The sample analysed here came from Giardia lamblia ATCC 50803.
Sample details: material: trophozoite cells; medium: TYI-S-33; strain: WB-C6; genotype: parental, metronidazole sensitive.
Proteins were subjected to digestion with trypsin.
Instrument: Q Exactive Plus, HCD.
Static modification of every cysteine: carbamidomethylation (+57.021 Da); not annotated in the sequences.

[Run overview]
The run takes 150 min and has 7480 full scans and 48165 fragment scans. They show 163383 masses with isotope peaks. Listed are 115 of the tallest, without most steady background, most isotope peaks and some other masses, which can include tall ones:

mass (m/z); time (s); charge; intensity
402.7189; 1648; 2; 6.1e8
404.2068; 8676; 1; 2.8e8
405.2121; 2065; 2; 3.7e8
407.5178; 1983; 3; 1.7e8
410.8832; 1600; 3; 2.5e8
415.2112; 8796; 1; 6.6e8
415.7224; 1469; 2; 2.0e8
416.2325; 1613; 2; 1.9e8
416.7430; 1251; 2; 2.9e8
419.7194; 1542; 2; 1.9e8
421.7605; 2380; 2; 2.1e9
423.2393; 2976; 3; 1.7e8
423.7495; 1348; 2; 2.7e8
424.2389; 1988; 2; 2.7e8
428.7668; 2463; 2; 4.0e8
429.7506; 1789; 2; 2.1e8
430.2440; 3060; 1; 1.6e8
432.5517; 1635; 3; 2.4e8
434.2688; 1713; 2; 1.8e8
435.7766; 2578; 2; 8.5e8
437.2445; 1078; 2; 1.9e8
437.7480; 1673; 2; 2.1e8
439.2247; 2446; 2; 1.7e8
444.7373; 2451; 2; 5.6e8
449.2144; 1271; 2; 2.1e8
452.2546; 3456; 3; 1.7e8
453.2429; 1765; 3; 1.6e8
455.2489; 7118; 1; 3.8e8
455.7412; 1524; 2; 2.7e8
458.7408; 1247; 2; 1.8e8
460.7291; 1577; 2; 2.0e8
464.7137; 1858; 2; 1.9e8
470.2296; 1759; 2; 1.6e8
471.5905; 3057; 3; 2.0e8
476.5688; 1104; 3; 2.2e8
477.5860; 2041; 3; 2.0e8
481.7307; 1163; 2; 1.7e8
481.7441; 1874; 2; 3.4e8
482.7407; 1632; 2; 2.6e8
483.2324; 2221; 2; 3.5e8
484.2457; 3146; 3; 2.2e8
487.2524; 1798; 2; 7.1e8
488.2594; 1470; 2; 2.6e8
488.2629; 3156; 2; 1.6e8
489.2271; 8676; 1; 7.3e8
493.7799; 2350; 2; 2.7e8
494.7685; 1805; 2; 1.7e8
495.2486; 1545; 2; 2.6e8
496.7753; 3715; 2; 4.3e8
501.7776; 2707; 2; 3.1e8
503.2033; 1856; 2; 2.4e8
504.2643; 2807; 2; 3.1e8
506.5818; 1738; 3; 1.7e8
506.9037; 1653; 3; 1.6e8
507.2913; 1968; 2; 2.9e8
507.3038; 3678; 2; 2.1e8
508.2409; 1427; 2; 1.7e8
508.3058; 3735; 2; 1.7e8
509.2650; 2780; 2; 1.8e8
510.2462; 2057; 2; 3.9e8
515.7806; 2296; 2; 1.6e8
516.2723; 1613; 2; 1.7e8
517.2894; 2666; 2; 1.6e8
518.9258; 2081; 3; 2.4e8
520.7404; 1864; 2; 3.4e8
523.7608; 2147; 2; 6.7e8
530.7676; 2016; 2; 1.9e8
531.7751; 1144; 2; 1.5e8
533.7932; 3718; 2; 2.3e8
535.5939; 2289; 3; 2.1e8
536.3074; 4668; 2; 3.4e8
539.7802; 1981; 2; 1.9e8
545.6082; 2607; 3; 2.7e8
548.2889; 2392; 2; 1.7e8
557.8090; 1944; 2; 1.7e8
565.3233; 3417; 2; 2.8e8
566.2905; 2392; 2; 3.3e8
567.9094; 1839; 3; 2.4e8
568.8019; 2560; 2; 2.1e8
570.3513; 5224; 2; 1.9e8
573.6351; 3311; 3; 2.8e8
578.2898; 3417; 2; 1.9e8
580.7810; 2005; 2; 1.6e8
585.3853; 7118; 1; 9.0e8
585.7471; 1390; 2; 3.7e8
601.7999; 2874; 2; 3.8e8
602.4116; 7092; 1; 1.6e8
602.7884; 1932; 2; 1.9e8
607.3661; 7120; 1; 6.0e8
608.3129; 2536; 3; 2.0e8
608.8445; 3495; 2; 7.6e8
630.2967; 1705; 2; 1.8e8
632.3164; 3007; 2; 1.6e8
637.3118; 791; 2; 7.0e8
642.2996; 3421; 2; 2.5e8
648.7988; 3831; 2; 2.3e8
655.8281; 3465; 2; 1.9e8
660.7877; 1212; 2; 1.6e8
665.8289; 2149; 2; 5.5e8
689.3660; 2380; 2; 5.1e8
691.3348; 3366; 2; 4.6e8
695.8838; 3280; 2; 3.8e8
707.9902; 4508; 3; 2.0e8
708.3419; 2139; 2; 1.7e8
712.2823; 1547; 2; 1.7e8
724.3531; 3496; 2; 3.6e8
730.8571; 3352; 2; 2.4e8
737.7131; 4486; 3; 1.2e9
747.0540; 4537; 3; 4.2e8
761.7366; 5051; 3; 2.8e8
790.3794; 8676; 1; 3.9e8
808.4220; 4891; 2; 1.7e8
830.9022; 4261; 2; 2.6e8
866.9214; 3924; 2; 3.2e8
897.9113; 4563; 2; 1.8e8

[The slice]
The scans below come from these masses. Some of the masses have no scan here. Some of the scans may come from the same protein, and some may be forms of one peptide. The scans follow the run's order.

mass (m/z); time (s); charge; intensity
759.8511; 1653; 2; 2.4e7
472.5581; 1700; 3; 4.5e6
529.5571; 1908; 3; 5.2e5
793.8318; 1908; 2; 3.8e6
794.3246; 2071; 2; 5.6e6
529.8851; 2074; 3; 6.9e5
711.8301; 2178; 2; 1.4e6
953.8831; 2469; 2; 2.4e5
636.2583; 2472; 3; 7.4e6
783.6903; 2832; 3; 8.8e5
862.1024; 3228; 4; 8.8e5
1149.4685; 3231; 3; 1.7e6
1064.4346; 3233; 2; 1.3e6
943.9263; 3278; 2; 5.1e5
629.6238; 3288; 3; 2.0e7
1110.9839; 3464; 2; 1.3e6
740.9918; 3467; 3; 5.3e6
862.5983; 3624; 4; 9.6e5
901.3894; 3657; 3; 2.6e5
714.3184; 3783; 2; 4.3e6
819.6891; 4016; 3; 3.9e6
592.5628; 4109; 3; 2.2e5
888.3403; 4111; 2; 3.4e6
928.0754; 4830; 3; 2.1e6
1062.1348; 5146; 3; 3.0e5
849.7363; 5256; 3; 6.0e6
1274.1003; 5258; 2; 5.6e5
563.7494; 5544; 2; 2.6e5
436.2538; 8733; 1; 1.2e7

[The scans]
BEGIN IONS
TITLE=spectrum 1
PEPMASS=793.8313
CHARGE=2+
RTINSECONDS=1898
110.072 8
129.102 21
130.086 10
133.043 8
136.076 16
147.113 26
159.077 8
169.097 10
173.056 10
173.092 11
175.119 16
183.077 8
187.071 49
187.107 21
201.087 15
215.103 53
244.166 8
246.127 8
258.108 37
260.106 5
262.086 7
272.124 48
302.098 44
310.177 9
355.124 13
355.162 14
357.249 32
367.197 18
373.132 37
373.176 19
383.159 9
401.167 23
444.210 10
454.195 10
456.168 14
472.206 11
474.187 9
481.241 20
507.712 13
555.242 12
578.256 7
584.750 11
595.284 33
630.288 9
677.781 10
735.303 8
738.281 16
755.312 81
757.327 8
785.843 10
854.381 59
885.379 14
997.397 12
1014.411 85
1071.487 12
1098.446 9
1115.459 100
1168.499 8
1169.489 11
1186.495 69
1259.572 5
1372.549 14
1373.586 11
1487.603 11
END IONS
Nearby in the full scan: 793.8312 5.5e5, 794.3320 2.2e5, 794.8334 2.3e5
Matched peaks: {"147.113": "y1", "310.177": "y2", "367.197": "y3", "481.241": "y4", "595.284": "y5", "755.312": "y6", "854.381": "y7", "1014.411": "y8", "507.712": "y8^2+", "1115.459": "y9", "1186.495": "y10", "1372.549": "y12", "1487.603": "y13", "215.103": "b2", "272.124": "b3", "401.167": "b4", "472.206": "b5", "129.102": "y1-H2O", "130.086": "y1-NH3", "578.256": "y5-NH3", "738.281": "y6-NH3", "997.397": "y8-NH3", "1098.446": "y9-NH3", "1168.499": "y10-H2O", "584.750": "y10-H2O^2+", "677.781": "y12-H2O^2+", "383.159": "b4-H2O", "454.195": "b5-H2O", "555.242": "b6-H2O", "187.107": "a2", "444.210": "a5", "159.077": "int(GE-CO)", "173.056": "int(DG)", "173.092": "int(AT)", "183.077": "int(EA-H2O)", "187.071": "int(GE)", "201.087": "int(EA)", "258.108": "int(GEA)", "260.106": "int(CV)", "262.086": "int(TC)", "302.098": "int(DGE)", "373.132": "int(DGEA)", "133.043": "immonium C(cam)", "136.076": "immonium Y"}
Hits:
  VDGEATCVCNNGYK [0.99]

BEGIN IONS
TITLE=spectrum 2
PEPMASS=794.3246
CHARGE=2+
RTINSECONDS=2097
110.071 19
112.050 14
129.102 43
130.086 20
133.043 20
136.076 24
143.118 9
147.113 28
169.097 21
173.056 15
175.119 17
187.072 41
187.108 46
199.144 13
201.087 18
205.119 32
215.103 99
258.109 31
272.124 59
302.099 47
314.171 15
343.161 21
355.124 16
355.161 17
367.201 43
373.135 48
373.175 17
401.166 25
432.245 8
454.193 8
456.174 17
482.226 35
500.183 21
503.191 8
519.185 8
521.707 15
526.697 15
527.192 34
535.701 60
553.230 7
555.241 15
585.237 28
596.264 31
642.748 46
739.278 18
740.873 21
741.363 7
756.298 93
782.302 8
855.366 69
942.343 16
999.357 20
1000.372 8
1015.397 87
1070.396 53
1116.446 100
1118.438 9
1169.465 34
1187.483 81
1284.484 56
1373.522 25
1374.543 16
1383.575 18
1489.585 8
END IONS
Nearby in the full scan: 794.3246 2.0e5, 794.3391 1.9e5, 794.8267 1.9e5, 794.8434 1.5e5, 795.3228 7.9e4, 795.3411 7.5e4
Compared with scan 1, the neutral mass is about 0.99 Da heavier. Recurring here: that scan's b2, b3, b4, y1 and y3. Shifted by that mass: scan 1's y4 to 482.226, y5 to 596.264, y6 to 756.298, y7 to 855.366, y8 to 1015.397.
Matched peaks: {"147.113": "y1", "367.201": "y3", "482.226": "y4", "596.264": "y5", "756.298": "y6", "855.366": "y7", "1015.397": "y8", "1116.446": "y9", "1187.483": "y10", "215.103": "b2", "272.124": "b3", "401.166": "b4", "129.102": "y1-H2O", "130.086": "y1-NH3", "739.278": "y6-NH3", "1169.465": "y10-H2O", "585.237": "y10-H2O^2+", "454.193": "b5-H2O", "555.241": "b6-H2O", "187.108": "a2", "373.175": "a4", "173.056": "int(DG)", "187.072": "int(GE)", "201.087": "int(EA)", "258.109": "int(GEA)", "302.099": "int(DGE)", "373.135": "int(DGEA)", "133.043": "immonium C(cam)", "136.076": "immonium Y"}
Hits:
  VDGEATCVCNN[Deamidated]GYK [0.99]

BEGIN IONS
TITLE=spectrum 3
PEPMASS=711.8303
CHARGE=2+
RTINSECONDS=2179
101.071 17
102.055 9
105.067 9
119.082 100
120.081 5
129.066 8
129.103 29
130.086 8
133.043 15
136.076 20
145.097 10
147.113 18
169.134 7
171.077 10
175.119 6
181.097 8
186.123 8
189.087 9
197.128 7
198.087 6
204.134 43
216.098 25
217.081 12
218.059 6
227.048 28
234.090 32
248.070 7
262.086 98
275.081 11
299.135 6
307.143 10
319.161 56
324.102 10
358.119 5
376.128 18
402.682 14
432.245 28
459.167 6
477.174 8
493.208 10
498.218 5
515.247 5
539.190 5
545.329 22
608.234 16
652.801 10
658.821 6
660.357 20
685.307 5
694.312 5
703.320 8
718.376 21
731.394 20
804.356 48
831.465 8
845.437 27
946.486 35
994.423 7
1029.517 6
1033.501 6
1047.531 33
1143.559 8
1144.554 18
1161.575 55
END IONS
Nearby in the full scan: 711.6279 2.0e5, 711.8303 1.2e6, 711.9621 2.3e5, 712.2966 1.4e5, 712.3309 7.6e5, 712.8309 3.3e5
Matched peaks: {"147.113": "y1", "204.134": "y2", "319.161": "y3", "432.245": "y4", "545.329": "y5", "660.357": "y6", "731.394": "y7", "845.437": "y8", "946.486": "y9", "1047.531": "y10", "1161.575": "y11", "262.086": "b2", "376.128": "b3", "477.174": "b4", "129.103": "y1-H2O", "130.086": "y1-NH3", "186.123": "y2-H2O", "1029.517": "y10-H2O", "1143.559": "y11-H2O", "1144.554": "y11-NH3", "358.119": "b3-H2O", "459.167": "b4-H2O", "234.090": "a2", "703.320": "prec-NH3^2+", "198.087": "int(NT-H2O)", "216.098": "int(NT)", "275.081": "int(CN)", "133.043": "immonium C(cam)"}
Hits:
  TCNTTNADLIDGK [0.99]

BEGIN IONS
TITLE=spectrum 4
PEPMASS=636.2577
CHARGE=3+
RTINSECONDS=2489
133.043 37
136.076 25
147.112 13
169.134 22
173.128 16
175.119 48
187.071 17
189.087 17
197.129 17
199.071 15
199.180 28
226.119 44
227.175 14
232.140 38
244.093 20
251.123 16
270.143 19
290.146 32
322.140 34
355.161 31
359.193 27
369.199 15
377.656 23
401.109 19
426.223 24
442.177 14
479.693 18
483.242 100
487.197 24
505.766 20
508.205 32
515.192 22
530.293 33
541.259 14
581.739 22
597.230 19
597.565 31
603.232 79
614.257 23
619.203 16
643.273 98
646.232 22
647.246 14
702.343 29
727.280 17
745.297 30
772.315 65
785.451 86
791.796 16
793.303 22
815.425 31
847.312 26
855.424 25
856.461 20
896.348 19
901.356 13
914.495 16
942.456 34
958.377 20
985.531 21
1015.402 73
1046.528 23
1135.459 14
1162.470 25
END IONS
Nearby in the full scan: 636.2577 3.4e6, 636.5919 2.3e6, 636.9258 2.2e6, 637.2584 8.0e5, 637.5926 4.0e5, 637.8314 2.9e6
Matched peaks: {"175.119": "y1", "232.140": "y2", "369.199": "y3", "426.223": "y4", "483.242": "y5", "643.273": "y6", "322.140": "y6^2+", "772.315": "y7", "901.356": "y8", "958.377": "y9", "479.693": "y9^2+", "1015.402": "y10", "508.205": "y10^2+", "1162.470": "y11", "581.739": "y11^2+", "727.280": "y13^2+", "791.796": "y14^2+", "603.232": "y16^3+", "197.129": "b2", "614.257": "b5", "745.297": "b6", "1135.459": "b10", "377.656": "y7-H2O^2+", "442.177": "y8-H2O^2+", "847.312": "y15-NH3^2+", "597.230": "b5-NH3", "169.134": "a2", "187.071": "int(GE)", "226.119": "int(PQ)", "244.093": "int(GGE)", "355.161": "int(PQE)", "515.192": "int(PQEC)", "646.232": "int(PQECM)", "793.303": "int(PQECMF)", "133.043": "immonium C(cam)"}
Hits:
  VPQECMFGGEECGGHGR [0.99]

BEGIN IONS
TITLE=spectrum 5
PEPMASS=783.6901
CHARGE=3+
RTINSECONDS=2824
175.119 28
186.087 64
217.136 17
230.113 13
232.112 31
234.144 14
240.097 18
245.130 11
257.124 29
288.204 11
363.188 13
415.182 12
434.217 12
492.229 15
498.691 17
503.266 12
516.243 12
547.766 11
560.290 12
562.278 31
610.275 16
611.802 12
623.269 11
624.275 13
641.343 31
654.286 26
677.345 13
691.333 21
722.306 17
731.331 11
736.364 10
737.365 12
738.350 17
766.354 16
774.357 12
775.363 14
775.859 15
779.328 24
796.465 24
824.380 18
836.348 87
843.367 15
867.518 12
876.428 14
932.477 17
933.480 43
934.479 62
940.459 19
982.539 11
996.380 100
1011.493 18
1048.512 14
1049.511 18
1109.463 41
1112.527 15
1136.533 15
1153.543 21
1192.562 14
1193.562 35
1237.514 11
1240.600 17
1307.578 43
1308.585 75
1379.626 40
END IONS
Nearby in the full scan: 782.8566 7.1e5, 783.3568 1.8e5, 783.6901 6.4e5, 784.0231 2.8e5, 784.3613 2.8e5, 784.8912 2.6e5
Matched peaks: {"175.119": "y1", "434.217": "y3", "562.278": "y5", "722.306": "y6", "779.328": "y7", "836.348": "y8", "996.380": "y9", "498.691": "y9^2+", "1109.463": "y10", "1237.514": "y11", "503.266": "b4", "560.290": "b5", "940.459": "b9", "1011.493": "b10", "1112.527": "b11", "1240.600": "b12", "677.345": "b13^2+", "737.365": "b7-NH3", "547.766": "b11-H2O^2+", "611.802": "b12-H2O^2+"}
Hits:
  KCLTGPPGEATQLCGGCGACVR [0.99]

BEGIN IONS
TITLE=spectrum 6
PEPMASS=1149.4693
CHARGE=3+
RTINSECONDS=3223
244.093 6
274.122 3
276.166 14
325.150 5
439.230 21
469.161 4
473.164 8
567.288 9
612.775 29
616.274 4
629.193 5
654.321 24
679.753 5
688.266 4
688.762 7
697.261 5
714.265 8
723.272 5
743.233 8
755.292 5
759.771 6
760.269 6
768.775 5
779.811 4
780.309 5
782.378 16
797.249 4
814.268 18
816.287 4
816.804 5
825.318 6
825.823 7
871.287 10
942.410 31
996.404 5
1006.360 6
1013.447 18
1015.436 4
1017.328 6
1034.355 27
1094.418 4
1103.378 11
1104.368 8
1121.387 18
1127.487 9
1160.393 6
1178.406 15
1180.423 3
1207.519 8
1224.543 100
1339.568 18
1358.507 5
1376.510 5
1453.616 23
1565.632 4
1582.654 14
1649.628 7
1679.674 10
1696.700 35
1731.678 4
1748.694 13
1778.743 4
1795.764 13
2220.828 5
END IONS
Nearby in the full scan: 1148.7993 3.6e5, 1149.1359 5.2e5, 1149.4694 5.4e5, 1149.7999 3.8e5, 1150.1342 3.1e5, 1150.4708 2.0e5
Matched peaks: {"276.166": "y2", "439.230": "y3", "567.288": "y4", "654.321": "y5", "782.378": "y6", "942.410": "y7", "1013.447": "y8", "1127.487": "y9", "1224.543": "y10", "612.775": "y10^2+", "1339.568": "y11", "1453.616": "y12", "1582.654": "y13", "1696.700": "y14", "1795.764": "y15", "469.161": "b4", "629.193": "b5", "743.233": "b6", "814.268": "b7", "871.287": "b8", "1034.355": "b9", "1121.387": "b10", "1178.406": "b11", "1376.510": "b13", "688.762": "b13^2+", "768.775": "b14^2+", "1649.628": "b15", "825.318": "b15^2+", "1748.694": "b16", "1207.519": "y10-NH3", "1565.632": "y13-NH3", "1679.674": "y14-NH3", "1778.743": "y15-NH3", "797.249": "b7-NH3", "1017.328": "b9-NH3", "1103.378": "b10-H2O", "1104.368": "b10-NH3", "1160.393": "b11-H2O", "1358.507": "b13-H2O", "679.753": "b13-H2O^2+", "759.771": "b14-H2O^2+", "816.804": "b15-NH3^2+", "1731.678": "b16-NH3", "1006.360": "a9", "244.093": "int(NE)", "274.122": "int(CL)", "473.164": "int(NEND)", "760.269": "b14-H2O^2+ 13C", "825.823": "b15^2+ 13C"}
Hits:
  NGCHCNAGYSGPTCLVNENDPNACQSQYTR selected as M+2 [0.99]

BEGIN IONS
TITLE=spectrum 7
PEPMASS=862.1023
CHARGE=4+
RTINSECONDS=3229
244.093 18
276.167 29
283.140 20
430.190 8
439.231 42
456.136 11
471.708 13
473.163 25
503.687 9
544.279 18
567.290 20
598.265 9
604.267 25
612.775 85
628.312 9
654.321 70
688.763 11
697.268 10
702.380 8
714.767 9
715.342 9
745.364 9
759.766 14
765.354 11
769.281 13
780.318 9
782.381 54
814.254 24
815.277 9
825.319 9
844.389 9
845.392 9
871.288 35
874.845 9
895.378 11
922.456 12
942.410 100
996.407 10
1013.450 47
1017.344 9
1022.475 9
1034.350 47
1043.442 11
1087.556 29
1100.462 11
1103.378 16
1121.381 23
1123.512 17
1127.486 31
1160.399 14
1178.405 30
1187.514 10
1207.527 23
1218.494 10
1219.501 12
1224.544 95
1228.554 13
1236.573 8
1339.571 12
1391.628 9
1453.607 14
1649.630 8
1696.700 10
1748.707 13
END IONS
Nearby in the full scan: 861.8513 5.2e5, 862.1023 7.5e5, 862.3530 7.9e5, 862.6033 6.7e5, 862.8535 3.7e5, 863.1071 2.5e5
Matched peaks: {"276.167": "y2", "439.231": "y3", "567.290": "y4", "654.321": "y5", "782.381": "y6", "942.410": "y7", "471.708": "y7^2+", "1013.450": "y8", "1127.486": "y9", "1224.544": "y10", "612.775": "y10^2+", "1339.571": "y11", "1453.607": "y12", "1696.700": "y14", "871.288": "b8", "1034.350": "b9", "1121.381": "b10", "1178.405": "b11", "688.763": "b13^2+", "1649.630": "b15", "825.319": "b15^2+", "1748.707": "b16", "874.845": "b16^2+", "765.354": "y6-NH3", "1207.527": "y10-NH3", "604.267": "y10-NH3^2+", "1103.378": "b10-H2O", "1160.399": "b11-H2O", "759.766": "b14-H2O^2+", "244.093": "int(NE)", "283.140": "int(PNA)", "473.163": "int(NEND)"}
Hits:
  NGCHCNAGYSGPTCLVNENDPNACQSQYTR selected as M+1 [0.99]

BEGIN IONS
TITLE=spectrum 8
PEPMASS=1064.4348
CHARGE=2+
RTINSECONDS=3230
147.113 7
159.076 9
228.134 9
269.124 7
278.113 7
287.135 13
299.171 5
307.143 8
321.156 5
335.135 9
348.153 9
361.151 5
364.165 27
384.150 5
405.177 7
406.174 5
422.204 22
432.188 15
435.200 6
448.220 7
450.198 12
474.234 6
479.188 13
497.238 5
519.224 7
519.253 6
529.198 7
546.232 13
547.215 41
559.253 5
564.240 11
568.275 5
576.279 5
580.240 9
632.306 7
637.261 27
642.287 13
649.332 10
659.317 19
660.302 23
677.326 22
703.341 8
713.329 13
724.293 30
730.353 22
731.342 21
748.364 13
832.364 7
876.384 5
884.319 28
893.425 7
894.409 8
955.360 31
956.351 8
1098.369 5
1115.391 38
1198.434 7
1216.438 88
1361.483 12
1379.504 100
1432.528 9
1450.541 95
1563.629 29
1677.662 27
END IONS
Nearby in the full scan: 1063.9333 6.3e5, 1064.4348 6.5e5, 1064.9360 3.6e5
Matched peaks: {"147.113": "y1", "307.143": "y2", "364.165": "y3", "479.188": "y4", "580.240": "y5", "637.261": "y6", "724.293": "y7", "884.319": "y8", "955.360": "y9", "1115.391": "y10", "1216.438": "y11", "1379.504": "y12", "1450.541": "y13", "1563.629": "y14", "1677.662": "y15", "159.076": "b2", "287.135": "b4", "450.198": "b5", "564.240": "b6", "677.326": "b7", "748.364": "b8", "1098.369": "y10-NH3", "1198.434": "y11-H2O", "1361.483": "y12-H2O", "1432.528": "y13-H2O", "269.124": "b4-H2O", "432.188": "b5-H2O", "546.232": "b6-H2O", "547.215": "b6-NH3", "659.317": "b7-H2O", "660.302": "b7-NH3", "730.353": "b8-H2O", "731.342": "b8-NH3", "422.204": "a5", "649.332": "a7", "228.134": "int(NL)", "278.113": "int(YN)", "299.171": "int(NLA)", "335.135": "int(GYN)", "406.174": "int(AGYN)", "448.220": "int(GYNL)"}
Hits:
  TGAGYNLAYTCACSGTDGCK selected as M+1 [0.99]

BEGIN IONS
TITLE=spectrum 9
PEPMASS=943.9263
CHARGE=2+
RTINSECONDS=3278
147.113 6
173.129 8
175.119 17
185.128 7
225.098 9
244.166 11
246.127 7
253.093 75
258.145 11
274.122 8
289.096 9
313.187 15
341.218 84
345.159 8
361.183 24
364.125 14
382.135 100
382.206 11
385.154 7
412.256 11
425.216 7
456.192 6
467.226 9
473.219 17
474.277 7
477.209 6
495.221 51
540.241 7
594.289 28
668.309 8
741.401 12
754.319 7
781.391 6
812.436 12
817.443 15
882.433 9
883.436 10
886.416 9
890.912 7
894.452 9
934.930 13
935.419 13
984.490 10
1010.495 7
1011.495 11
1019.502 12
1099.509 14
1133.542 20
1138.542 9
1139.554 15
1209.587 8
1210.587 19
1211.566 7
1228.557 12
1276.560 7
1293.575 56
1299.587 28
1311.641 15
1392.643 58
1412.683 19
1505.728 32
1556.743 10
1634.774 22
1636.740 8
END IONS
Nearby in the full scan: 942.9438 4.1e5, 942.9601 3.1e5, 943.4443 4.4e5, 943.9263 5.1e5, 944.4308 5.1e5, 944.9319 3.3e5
Matched peaks: {"175.119": "y1", "361.183": "y3", "817.443": "y7", "1019.502": "y9", "1133.542": "y10", "1293.575": "y11", "1392.643": "y12", "1505.728": "y13", "1634.774": "y14", "886.416": "y15^2+", "253.093": "b2", "382.135": "b3", "495.221": "b4", "594.289": "b5", "754.319": "b6", "1276.560": "y11-NH3", "364.125": "b3-H2O", "477.209": "b4-H2O", "225.098": "a2", "467.226": "a4", "934.930": "prec-H2O^2+", "935.419": "prec-NH3^2+"}
Hits:
  DHEIVCNSDETLIGER [0.90]
Probably mixed in: SLGAGSTTAQQTLQDSYR [z=2] - b3 258.145, y3 425.216, y4 540.241, y7 882.433, y8 1010.495, y9 1138.542, y10 1209.587

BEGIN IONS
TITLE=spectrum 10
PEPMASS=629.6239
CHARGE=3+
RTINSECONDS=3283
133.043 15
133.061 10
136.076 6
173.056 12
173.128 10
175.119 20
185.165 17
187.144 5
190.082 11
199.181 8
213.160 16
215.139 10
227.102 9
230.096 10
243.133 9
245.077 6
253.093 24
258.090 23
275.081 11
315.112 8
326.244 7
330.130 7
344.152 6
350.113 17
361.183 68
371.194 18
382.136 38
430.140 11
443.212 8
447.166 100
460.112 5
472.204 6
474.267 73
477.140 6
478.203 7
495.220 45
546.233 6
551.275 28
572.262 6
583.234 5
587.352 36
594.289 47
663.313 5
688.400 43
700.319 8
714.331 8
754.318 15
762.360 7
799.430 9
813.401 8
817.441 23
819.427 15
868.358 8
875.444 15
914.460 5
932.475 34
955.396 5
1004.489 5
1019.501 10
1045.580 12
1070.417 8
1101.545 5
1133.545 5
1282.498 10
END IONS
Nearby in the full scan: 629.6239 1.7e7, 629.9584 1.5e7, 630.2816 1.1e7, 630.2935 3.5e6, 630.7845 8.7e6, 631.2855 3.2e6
Same neutral mass as scan 9, in a different charge state and at about the same time. The peaks in common include scan 9's b4, b5, b6, y1, y3, y7, y9 and y10.
Matched peaks: {"175.119": "y1", "361.183": "y3", "474.267": "y4", "587.352": "y5", "688.400": "y6", "817.441": "y7", "932.475": "y8", "1019.501": "y9", "1133.545": "y10", "253.093": "b2", "382.136": "b3", "495.220": "b4", "594.289": "b5", "754.318": "b6", "868.358": "b7", "955.396": "b8", "478.203": "b8^2+", "1070.417": "b9", "799.430": "y7-H2O", "914.460": "y8-H2O", "1282.498": "b11-H2O", "185.165": "int(IV-CO)", "187.144": "int(TL-CO)", "213.160": "int(IV)", "215.139": "int(TL)", "243.133": "int(EI)", "245.077": "int(DE)", "275.081": "int(CN)", "477.140": "int(CNSD)", "133.043": "immonium C(cam)"}
Hits:
  DHEIVCNSDETLIGER [0.99]

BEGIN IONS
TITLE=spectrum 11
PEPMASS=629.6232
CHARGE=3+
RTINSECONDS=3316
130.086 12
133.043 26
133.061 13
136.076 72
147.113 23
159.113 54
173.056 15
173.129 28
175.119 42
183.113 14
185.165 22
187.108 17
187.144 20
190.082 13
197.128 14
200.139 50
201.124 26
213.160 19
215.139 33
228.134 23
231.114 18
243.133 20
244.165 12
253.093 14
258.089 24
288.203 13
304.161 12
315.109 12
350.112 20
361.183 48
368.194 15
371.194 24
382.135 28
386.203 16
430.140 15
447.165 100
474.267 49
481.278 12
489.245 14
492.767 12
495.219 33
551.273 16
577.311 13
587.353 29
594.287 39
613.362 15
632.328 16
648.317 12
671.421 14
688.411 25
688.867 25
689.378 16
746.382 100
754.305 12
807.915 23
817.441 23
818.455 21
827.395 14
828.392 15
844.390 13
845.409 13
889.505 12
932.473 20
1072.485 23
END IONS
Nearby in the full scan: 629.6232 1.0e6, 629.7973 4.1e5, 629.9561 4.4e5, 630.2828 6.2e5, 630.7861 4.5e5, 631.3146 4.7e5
Same precursor as scan 10. Recurring here: scan 10's b4, b5, y1, y3, y4, y5, y7 and y8.
Matched peaks: {"175.119": "y1", "304.161": "y2", "361.183": "y3", "474.267": "y4", "587.353": "y5", "817.441": "y7", "932.473": "y8", "253.093": "b2", "382.135": "b3", "495.219": "b4", "594.287": "b5", "133.043": "immonium C(cam)"}
Hits:
  DHEIVCNSDETLIGER [0.99]

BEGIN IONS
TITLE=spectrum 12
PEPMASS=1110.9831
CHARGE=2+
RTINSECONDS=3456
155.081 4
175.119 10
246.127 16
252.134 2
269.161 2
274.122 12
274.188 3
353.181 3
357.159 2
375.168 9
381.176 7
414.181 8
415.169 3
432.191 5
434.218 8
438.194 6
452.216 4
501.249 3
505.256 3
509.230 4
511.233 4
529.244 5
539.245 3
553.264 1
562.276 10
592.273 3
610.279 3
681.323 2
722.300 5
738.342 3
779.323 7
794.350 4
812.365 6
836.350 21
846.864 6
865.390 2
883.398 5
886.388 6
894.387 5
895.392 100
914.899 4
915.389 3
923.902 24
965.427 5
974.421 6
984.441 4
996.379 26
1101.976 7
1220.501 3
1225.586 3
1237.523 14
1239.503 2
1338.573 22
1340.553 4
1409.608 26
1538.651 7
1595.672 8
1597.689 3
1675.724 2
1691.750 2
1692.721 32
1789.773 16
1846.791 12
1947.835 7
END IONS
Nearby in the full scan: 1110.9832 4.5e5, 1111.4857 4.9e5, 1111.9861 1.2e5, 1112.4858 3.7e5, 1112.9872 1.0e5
Relative to scan 5, the neutral mass is about 128.10 Da lighter. Shared peaks include scan 5's y1, y3, y5, y6, y7, y8, y9 and y11. Shifted by that mass: that scan's b4 to 375.168 (b3 here), b5 to 432.191 (b4 here), b9 to 812.365 (b8 here), b10 to 883.398 (b9 here), b11 to 984.441 (b10 here).
Matched peaks: {"175.119": "y1", "274.188": "y2", "434.218": "y3", "505.256": "y4", "562.276": "y5", "722.300": "y6", "779.323": "y7", "836.350": "y8", "996.379": "y9", "1237.523": "y11", "1338.573": "y12", "1409.608": "y13", "1538.651": "y14", "1595.672": "y15", "1692.721": "y16", "846.864": "y16^2+", "1789.773": "y17", "895.392": "y17^2+", "1846.791": "y18", "923.902": "y18^2+", "1947.835": "y19", "974.421": "y19^2+", "274.122": "b2", "375.168": "b3", "432.191": "b4", "529.244": "b5", "812.365": "b8", "883.398": "b9", "984.441": "b10", "1225.586": "b12", "1220.501": "y11-NH3", "886.388": "y17-H2O^2+", "914.899": "y18-H2O^2+", "915.389": "y18-NH3^2+", "965.427": "y19-H2O^2+", "357.159": "b3-H2O", "414.181": "b4-H2O", "511.233": "b5-H2O", "794.350": "b8-H2O", "865.390": "b9-H2O", "246.127": "a2", "501.249": "a5", "1101.976": "prec-H2O^2+", "155.081": "int(GP)", "252.134": "int(GPP)", "353.181": "int(TGPP)", "381.176": "int(PPGE)", "452.216": "int(PPGEA)", "553.264": "int(PPGEAT)"}
Hits:
  CLTGPPGEATQLCGGCGACVR [0.99]

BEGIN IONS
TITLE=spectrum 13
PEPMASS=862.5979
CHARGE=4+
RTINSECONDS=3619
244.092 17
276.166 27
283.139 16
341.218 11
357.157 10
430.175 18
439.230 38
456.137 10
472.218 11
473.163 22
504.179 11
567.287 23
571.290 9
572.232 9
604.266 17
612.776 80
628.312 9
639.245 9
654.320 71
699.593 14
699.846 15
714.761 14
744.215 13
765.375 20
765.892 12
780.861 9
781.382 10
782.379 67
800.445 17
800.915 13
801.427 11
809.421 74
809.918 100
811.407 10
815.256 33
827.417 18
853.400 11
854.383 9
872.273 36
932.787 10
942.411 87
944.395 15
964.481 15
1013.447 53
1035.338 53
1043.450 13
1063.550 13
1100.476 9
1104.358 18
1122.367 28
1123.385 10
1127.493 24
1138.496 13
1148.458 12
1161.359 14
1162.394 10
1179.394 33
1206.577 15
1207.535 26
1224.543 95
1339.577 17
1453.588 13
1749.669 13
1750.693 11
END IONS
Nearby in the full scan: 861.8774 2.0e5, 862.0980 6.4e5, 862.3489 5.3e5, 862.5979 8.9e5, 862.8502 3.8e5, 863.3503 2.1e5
Matched peaks: {"276.166": "y2", "439.230": "y3", "567.287": "y4", "654.320": "y5", "782.379": "y6", "942.411": "y7", "1013.447": "y8", "1127.493": "y9", "1224.543": "y10", "612.776": "y10^2+", "1339.577": "y11", "744.215": "b6", "815.256": "b7", "872.273": "b8", "1035.338": "b9", "1122.367": "b10", "1179.394": "b11", "1749.669": "b16", "604.266": "y10-NH3^2+", "1104.358": "b10-H2O", "244.092": "int(NE)", "283.139": "int(PNA)", "473.163": "int(NEND)", "571.290": "int(PTCLV)"}
Hits:
  N[Deamidated]GCHCNAGYSGPTCLVNENDPNACQSQYTR selected as M+2 [0.75]
  NGCHCN[Deamidated]AGYSGPTCLVNENDPNACQSQYTR selected as M+2 [0.10]

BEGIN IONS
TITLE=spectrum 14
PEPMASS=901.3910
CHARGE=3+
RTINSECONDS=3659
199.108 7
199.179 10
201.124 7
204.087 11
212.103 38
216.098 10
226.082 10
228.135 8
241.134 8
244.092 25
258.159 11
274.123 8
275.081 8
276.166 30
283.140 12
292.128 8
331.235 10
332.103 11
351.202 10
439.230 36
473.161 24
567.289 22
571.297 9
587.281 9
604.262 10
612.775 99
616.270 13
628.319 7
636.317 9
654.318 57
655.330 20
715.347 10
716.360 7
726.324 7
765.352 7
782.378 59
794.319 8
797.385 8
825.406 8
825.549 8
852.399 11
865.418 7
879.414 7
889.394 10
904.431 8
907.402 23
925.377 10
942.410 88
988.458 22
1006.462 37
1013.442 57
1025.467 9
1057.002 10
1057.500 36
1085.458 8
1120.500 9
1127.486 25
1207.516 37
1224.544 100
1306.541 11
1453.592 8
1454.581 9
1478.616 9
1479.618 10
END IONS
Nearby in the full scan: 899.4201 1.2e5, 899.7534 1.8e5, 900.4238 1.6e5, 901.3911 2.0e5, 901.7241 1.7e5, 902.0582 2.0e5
Matched peaks: {"276.166": "y2", "439.230": "y3", "567.289": "y4", "654.318": "y5", "782.378": "y6", "942.410": "y7", "1013.442": "y8", "1127.486": "y9", "1224.544": "y10", "612.775": "y10^2+", "1453.592": "y12", "1085.458": "y18^2+", "292.128": "b3", "794.319": "b8", "907.402": "b9", "1006.462": "b10", "1120.500": "b11", "1478.616": "b14", "258.159": "y2-H2O", "636.317": "y5-H2O", "765.352": "y6-NH3", "925.377": "y7-NH3", "1207.516": "y10-NH3", "604.262": "y10-NH3^2+", "274.123": "b3-H2O", "616.270": "b7-H2O", "889.394": "b9-H2O", "988.458": "b10-H2O", "199.108": "int(PT)", "212.103": "int(PN)", "216.098": "int(QS)", "226.082": "int(NE-H2O)", "244.092": "int(NE)", "283.140": "int(PNA)", "473.161": "int(NEND)", "1479.618": "b14 13C"}
Hits:
  AGYSGPTCLVNENDPNACQSQYTR [0.99]

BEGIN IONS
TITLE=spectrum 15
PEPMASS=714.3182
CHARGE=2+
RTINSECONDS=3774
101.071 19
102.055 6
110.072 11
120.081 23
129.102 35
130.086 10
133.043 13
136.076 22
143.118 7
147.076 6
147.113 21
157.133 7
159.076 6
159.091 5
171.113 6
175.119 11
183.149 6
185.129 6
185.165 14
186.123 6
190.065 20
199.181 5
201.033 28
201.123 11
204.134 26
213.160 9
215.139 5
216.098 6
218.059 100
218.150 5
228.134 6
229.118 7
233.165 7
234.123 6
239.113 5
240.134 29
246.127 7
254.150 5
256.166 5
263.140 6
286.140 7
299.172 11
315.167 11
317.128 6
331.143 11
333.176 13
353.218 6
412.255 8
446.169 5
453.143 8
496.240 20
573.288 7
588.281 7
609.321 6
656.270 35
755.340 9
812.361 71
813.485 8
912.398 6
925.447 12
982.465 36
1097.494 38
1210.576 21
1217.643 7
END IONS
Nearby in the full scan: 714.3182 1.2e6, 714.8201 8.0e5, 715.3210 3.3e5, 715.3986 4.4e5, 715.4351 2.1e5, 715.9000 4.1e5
Matched peaks: {"147.113": "y1", "204.134": "y2", "333.176": "y3", "496.240": "y4", "656.270": "y5", "755.340": "y6", "812.361": "y7", "925.447": "y8", "982.465": "y9", "1097.494": "y10", "1210.576": "y11", "218.059": "b2", "331.143": "b3", "446.169": "b4", "129.102": "y1-H2O", "130.086": "y1-NH3", "186.123": "y2-H2O", "315.167": "y3-H2O", "190.065": "a2", "143.118": "int(GL-CO)", "171.113": "int(GL)", "201.123": "int(LD-CO)", "228.134": "int(GLG)", "229.118": "int(LD)", "286.140": "int(LDG)", "317.128": "int(GVC)", "453.143": "int(CYE)", "102.055": "immonium E", "133.043": "immonium C(cam)", "136.076": "immonium Y"}
Hits:
  GCLDGLGVCYEGK [0.99]

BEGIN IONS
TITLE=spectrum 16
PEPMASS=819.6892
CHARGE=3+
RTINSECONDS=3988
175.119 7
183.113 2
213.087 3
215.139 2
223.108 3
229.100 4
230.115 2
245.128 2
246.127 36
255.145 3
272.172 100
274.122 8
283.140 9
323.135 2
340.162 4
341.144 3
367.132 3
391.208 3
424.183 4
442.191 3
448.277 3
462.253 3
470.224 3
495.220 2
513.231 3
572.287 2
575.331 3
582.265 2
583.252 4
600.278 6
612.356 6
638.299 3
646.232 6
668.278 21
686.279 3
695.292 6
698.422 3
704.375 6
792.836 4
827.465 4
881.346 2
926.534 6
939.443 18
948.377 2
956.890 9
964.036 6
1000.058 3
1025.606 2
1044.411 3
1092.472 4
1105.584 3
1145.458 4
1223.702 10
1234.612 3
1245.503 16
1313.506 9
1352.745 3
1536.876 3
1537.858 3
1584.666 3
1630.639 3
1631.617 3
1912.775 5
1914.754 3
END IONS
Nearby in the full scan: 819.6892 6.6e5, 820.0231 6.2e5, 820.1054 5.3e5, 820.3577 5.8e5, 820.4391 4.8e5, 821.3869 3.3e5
Matched peaks: {"175.119": "y1", "272.172": "y2", "638.299": "y5", "939.443": "y8", "470.224": "y8^2+", "1584.666": "y13", "792.836": "y13^2+", "1092.472": "y19^2+", "274.122": "b2", "255.145": "y2-NH3", "246.127": "a2", "213.087": "int(DP)", "283.140": "int(PGQ)", "340.162": "int(PGQG)", "600.278": "int(PGQGPY)", "646.232": "int(PCICD)", "668.278": "int(PGFHND)"}
Hits:
  CLPGQGPYPCICDPGFHNDPR [0.90]

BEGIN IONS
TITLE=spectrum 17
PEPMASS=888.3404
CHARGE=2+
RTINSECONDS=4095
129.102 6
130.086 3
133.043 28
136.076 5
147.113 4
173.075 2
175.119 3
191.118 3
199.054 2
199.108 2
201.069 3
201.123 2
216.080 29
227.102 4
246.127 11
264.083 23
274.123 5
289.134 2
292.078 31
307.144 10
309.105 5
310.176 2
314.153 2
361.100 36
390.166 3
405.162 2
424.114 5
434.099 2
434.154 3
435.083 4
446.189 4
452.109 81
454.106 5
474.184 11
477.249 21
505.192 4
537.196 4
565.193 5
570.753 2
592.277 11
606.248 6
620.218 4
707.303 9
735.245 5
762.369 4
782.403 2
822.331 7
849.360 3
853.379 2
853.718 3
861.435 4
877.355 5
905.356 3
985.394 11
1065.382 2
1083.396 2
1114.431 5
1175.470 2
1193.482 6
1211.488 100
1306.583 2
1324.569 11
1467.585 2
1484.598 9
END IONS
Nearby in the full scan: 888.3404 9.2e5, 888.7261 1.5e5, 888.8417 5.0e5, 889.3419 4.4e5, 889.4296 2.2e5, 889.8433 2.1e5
Matched peaks: {"147.113": "y1", "307.144": "y2", "477.249": "y4", "592.277": "y5", "707.303": "y6", "822.331": "y7", "985.394": "y8", "1114.431": "y9", "1211.488": "y10", "606.248": "y10^2+", "1324.569": "y11", "1484.598": "y12", "292.078": "b2", "452.109": "b3", "565.193": "b4", "129.102": "y1-H2O", "130.086": "y1-NH3", "289.134": "y2-H2O", "1193.482": "y10-H2O", "1467.585": "y12-NH3", "434.099": "b3-H2O", "133.043": "a1", "264.083": "a2", "424.114": "a3", "537.196": "a4", "199.108": "int(PE-CO)", "227.102": "int(PE)", "246.127": "int(CL-CO)", "274.123": "int(CL)", "390.166": "int(PEY)", "405.162": "int(MCL)", "505.192": "int(PEYD)", "620.218": "int(PEYDD)", "735.245": "int(PEYDDD)", "136.076": "immonium Y"}
Hits:
  CMCLPEYDDDGLCK [0.99]

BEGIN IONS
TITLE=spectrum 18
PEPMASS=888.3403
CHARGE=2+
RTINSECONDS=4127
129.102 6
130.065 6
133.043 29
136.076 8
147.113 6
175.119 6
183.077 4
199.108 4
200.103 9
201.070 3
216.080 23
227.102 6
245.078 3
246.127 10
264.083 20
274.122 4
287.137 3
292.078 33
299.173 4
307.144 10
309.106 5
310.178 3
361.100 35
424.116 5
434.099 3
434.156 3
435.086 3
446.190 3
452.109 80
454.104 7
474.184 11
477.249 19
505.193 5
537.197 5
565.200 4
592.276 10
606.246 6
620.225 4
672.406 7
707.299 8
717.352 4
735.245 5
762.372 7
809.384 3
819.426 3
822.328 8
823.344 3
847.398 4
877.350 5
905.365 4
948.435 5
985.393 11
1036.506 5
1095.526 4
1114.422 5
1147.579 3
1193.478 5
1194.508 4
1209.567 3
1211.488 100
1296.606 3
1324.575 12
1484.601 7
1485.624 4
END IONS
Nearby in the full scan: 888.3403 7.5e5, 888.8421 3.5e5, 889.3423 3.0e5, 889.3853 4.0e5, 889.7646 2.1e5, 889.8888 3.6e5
Same precursor as scan 17. Recurring here: scan 17's y5, y6, y7, y8, y10, y10^2+, y11 and y12.
Matched peaks: {"147.113": "y1", "307.144": "y2", "477.249": "y4", "592.276": "y5", "707.299": "y6", "822.328": "y7", "985.393": "y8", "1211.488": "y10", "606.246": "y10^2+", "1324.575": "y11", "1484.601": "y12", "292.078": "b2", "452.109": "b3", "129.102": "y1-H2O", "1193.478": "y10-H2O", "434.099": "b3-H2O", "133.043": "a1", "264.083": "a2", "424.116": "a3", "199.108": "int(PE-CO)", "227.102": "int(PE)", "246.127": "int(CL-CO)", "274.122": "int(CL)", "505.193": "int(PEYD)", "735.245": "int(PEYDDD)", "136.076": "immonium Y"}
Hits:
  CMCLPEYDDDGLCK [0.99]

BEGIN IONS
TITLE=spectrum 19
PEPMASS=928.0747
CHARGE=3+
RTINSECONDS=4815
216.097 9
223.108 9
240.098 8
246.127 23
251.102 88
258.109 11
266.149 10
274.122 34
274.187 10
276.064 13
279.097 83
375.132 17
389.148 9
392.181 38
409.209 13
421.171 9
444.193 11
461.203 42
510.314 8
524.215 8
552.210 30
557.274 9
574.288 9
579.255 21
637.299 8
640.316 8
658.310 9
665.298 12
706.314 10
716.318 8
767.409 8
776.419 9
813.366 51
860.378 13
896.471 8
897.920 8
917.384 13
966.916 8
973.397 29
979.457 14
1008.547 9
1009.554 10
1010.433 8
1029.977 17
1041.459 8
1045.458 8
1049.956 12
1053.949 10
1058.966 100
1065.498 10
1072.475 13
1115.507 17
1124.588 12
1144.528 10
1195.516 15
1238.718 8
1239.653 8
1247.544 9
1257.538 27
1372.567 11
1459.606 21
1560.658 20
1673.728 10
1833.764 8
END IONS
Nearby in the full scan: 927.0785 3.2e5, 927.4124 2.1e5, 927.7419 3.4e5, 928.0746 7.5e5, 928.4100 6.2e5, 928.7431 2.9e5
Matched peaks: {"579.255": "y5", "716.318": "y6", "813.366": "y7", "973.397": "y8", "1072.475": "y9", "1257.538": "y11", "1372.567": "y12", "1459.606": "y13", "1560.658": "y14", "1673.728": "y15", "1833.764": "y16", "917.384": "y16^2+", "966.916": "y17^2+", "1010.433": "y18^2+", "1058.966": "y19^2+", "1115.507": "y20^2+", "1195.516": "y21^2+", "279.097": "b2", "392.181": "b3", "552.210": "b4", "665.298": "b5", "1049.956": "y19-H2O^2+", "251.102": "a2", "524.215": "a4", "637.299": "a5", "246.127": "int(LC-CO)", "274.122": "int(LC)", "444.193": "int(PSVC)", "557.274": "int(PSVCL)"}
Hits:
  DYLCLPSVCLTSDGQVCPHGSCQK selected as M+1 [0.99]

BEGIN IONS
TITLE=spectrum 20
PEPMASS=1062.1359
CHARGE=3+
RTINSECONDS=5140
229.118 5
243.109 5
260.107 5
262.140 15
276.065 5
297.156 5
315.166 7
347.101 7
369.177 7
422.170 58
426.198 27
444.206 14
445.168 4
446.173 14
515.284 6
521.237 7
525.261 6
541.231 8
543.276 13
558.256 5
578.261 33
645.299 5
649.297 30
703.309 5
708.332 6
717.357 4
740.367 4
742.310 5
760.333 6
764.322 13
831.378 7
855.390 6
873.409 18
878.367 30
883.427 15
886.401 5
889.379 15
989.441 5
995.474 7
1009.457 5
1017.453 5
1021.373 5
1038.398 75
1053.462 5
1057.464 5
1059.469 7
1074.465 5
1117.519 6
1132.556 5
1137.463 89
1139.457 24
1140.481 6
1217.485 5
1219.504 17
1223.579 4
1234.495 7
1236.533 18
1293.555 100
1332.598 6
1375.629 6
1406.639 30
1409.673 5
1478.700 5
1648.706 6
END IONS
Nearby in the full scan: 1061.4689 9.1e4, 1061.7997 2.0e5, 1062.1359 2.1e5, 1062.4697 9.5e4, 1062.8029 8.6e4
Matched peaks: {"262.140": "y2", "422.170": "y3", "521.237": "y4", "578.261": "y5", "649.297": "y6", "764.322": "y7", "878.367": "y8", "1038.398": "y9", "1137.463": "y10", "1236.533": "y11", "1293.555": "y12", "1406.639": "y13", "229.118": "b2", "444.206": "b5", "543.276": "b6", "703.309": "b7", "760.333": "b8", "873.409": "b9", "1059.469": "b11", "1219.504": "b12", "1332.598": "b13", "1648.706": "b16", "1021.373": "y9-NH3", "1053.462": "y19-H2O^2+", "369.177": "b4-H2O", "426.198": "b5-H2O", "525.261": "b6-H2O", "515.284": "a6", "243.109": "int(NQ)", "260.107": "int(VC)", "276.065": "int(CD)", "315.166": "int(VSAG)", "347.101": "int(DAC)", "445.168": "int(SDNQ)", "446.173": "int(CGID)"}
Hits:
  EVSAGVCGIDACISDNQLGVVCNDAGVCDK selected as M+2 [0.98]

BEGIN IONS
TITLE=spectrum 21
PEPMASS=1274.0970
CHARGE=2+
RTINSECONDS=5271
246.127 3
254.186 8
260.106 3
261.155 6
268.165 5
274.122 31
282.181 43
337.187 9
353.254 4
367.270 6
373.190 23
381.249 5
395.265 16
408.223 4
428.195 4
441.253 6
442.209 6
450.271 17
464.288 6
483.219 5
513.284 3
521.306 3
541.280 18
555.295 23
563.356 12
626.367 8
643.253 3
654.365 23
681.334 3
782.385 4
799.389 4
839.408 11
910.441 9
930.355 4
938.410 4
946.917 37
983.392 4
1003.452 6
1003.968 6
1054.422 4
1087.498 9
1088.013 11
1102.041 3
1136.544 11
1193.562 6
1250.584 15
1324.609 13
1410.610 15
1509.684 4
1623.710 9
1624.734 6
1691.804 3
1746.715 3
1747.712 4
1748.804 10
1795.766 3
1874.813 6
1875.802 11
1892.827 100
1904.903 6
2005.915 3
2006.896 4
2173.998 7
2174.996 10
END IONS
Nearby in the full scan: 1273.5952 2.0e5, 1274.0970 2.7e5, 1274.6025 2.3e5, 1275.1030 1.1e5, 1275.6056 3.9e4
Matched peaks: {"261.155": "y2", "408.223": "y3", "521.306": "y4", "681.334": "y5", "782.385": "y6", "839.408": "y7", "910.441": "y8", "1136.544": "y10", "1193.562": "y11", "1250.584": "y12", "1410.610": "y13", "1509.684": "y14", "1623.710": "y15", "1795.766": "y17", "1892.827": "y18", "946.917": "y18^2+", "2005.915": "y19", "1003.452": "y19^2+", "2173.998": "y21", "1087.498": "y21^2+", "274.122": "b2", "373.190": "b3", "541.280": "b5", "654.365": "b6", "1874.813": "y18-H2O", "1875.802": "y18-NH3", "938.410": "y18-NH3^2+", "246.127": "a2", "513.284": "a5", "626.367": "a6", "260.106": "int(CV)", "268.165": "int(VPA)", "282.181": "int(PAI)", "381.249": "int(VPAI)", "428.195": "int(CVPA)", "483.219": "int(PGDNV)", "643.253": "int(PGDNVC)", "2174.996": "y21 13C"}
Hits:
  ICVPAIPGDNVCGGPEAGTCLFNK selected as M+1 [0.99]

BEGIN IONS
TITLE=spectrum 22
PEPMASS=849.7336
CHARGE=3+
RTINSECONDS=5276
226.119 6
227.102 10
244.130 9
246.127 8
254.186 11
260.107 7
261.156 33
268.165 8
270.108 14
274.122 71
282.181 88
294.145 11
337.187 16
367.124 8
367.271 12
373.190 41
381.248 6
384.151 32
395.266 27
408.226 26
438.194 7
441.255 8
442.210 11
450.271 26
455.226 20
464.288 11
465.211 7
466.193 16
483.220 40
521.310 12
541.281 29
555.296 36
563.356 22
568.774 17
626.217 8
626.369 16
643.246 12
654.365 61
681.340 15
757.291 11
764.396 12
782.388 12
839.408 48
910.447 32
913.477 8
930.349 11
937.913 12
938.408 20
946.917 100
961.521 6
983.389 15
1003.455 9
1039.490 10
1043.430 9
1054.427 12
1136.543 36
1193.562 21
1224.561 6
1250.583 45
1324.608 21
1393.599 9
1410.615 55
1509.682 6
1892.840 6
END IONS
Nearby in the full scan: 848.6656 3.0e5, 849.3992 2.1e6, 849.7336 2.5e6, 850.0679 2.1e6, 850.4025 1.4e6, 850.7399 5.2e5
Matched peaks: {"261.156": "y2", "408.226": "y3", "521.310": "y4", "681.340": "y5", "782.388": "y6", "839.408": "y7", "910.447": "y8", "1039.490": "y9", "1136.543": "y10", "568.774": "y10^2+", "1193.562": "y11", "1250.583": "y12", "1410.615": "y13", "1509.682": "y14", "1892.840": "y18", "946.917": "y18^2+", "1003.455": "y19^2+", "274.122": "b2", "373.190": "b3", "541.281": "b5", "654.365": "b6", "244.130": "y2-NH3", "937.913": "y18-H2O^2+", "938.408": "y18-NH3^2+", "246.127": "a2", "626.369": "a6", "227.102": "int(PE)", "260.107": "int(CV)", "268.165": "int(VPA)", "270.108": "int(PGD)", "282.181": "int(PAI)", "381.248": "int(VPAI)", "384.151": "int(PGDN)", "483.220": "int(PGDNV)"}
Hits:
  ICVPAIPGDNVCGGPEAGTCLFNK selected as M+1 [0.99]

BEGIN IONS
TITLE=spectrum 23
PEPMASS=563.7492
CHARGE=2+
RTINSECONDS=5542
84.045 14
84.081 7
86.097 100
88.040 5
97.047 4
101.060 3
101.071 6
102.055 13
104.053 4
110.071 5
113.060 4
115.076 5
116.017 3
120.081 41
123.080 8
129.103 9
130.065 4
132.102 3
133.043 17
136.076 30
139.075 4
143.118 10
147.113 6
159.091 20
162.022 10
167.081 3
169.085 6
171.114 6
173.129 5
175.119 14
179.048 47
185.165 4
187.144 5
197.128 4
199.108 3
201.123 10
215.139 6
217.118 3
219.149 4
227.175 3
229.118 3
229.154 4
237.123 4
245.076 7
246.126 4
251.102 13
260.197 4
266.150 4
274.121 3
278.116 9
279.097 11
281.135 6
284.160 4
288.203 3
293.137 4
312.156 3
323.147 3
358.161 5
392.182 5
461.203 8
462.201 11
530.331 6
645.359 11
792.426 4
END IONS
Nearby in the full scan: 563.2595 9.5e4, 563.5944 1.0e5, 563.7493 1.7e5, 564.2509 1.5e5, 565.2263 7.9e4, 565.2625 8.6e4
Matched peaks: {"179.048": "y1", "278.116": "y2", "462.201": "y4", "279.097": "b2", "392.182": "b3", "88.040": "a1", "251.102": "a2", "266.150": "int(PSV-H2O)", "284.160": "int(PSV)", "86.097": "immonium L/I", "133.043": "immonium C(cam)", "136.076": "immonium Y"}
Hits:
  DYLCLPSVC [0.98]

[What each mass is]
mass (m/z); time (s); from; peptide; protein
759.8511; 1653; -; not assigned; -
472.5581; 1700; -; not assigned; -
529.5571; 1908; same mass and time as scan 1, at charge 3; VDGEATCVCNNGYK; High cysteine membrane protein Group 2 (A8B2I7)
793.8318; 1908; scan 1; VDGEATCVCNNGYK; High cysteine membrane protein Group 2 (A8B2I7)
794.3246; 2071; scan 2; VDGEATCVCNN[Deamidated]GYK; High cysteine membrane protein Group 2 (A8B2I7)
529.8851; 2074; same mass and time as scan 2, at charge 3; VDGEATCVCNN[Deamidated]GYK; High cysteine membrane protein Group 2 (A8B2I7)
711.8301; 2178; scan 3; TCNTTNADLIDGK; High cysteine membrane protein Group 2 (A8B2I7)
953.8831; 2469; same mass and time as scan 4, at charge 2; VPQECMFGGEECGGHGR; High cysteine membrane protein Group 2 (A8B2I7)
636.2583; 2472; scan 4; VPQECMFGGEECGGHGR; High cysteine membrane protein Group 2 (A8B2I7)
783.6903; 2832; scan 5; KCLTGPPGEATQLCGGCGACVR; High cysteine membrane protein Group 2 (A8B2I7)
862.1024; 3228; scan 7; NGCHCNAGYSGPTCLVNENDPNACQSQYTR selected as M+1; High cysteine membrane protein Group 2 (A8B2I7)
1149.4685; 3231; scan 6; NGCHCNAGYSGPTCLVNENDPNACQSQYTR selected as M+2; High cysteine membrane protein Group 2 (A8B2I7)
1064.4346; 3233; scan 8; TGAGYNLAYTCACSGTDGCK selected as M+1; High cysteine membrane protein Group 2 (A8B2I7)
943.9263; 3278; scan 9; DHEIVCNSDETLIGER; High cysteine membrane protein Group 2 (A8B2I7)
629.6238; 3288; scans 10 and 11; DHEIVCNSDETLIGER; High cysteine membrane protein Group 2 (A8B2I7)
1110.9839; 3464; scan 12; CLTGPPGEATQLCGGCGACVR; High cysteine membrane protein Group 2 (A8B2I7)
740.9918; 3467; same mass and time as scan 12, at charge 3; CLTGPPGEATQLCGGCGACVR; High cysteine membrane protein Group 2 (A8B2I7)
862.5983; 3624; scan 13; N[Deamidated]GCHCNAGYSGPTCLVNENDPNACQSQYTR selected as M+2 (uncertain); High cysteine membrane protein Group 2 (A8B2I7)
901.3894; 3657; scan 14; AGYSGPTCLVNENDPNACQSQYTR; High cysteine membrane protein Group 2 (A8B2I7)
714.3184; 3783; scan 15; GCLDGLGVCYEGK; High cysteine membrane protein Group 2 (A8B2I7)
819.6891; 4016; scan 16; CLPGQGPYPCICDPGFHNDPR; High cysteine membrane protein Group 2 (A8B2I7)
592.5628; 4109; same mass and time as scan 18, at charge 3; CMCLPEYDDDGLCK; High cysteine membrane protein Group 2 (A8B2I7)
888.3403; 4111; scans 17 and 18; CMCLPEYDDDGLCK; High cysteine membrane protein Group 2 (A8B2I7)
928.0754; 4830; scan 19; DYLCLPSVCLTSDGQVCPHGSCQK selected as M+1; High cysteine membrane protein Group 2 (A8B2I7)
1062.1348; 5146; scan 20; EVSAGVCGIDACISDNQLGVVCNDAGVCDK selected as M+2; High cysteine membrane protein Group 2 (A8B2I7)
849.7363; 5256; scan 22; ICVPAIPGDNVCGGPEAGTCLFNK selected as M+1; High cysteine membrane protein Group 2 (A8B2I7)
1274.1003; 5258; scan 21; ICVPAIPGDNVCGGPEAGTCLFNK selected as M+1; High cysteine membrane protein Group 2 (A8B2I7)
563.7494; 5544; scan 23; DYLCLPSVC; High cysteine membrane protein Group 2 (A8B2I7)
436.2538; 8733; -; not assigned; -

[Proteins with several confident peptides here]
- Scans 1, 2, 3, 4, 5, 6, 7, 8, 9, 10, 11, 12, 13, 14, 15, 16, 17, 18, 19, 20, 21, 22 and 23: 16 peptides of High cysteine membrane protein Group 2 (GL50803_0024880, A8B2I7). These scans cover residues 17-33, 133-159, 164-265, 274-297, 328-361, 470-507 and 558-573 of its 942 residues.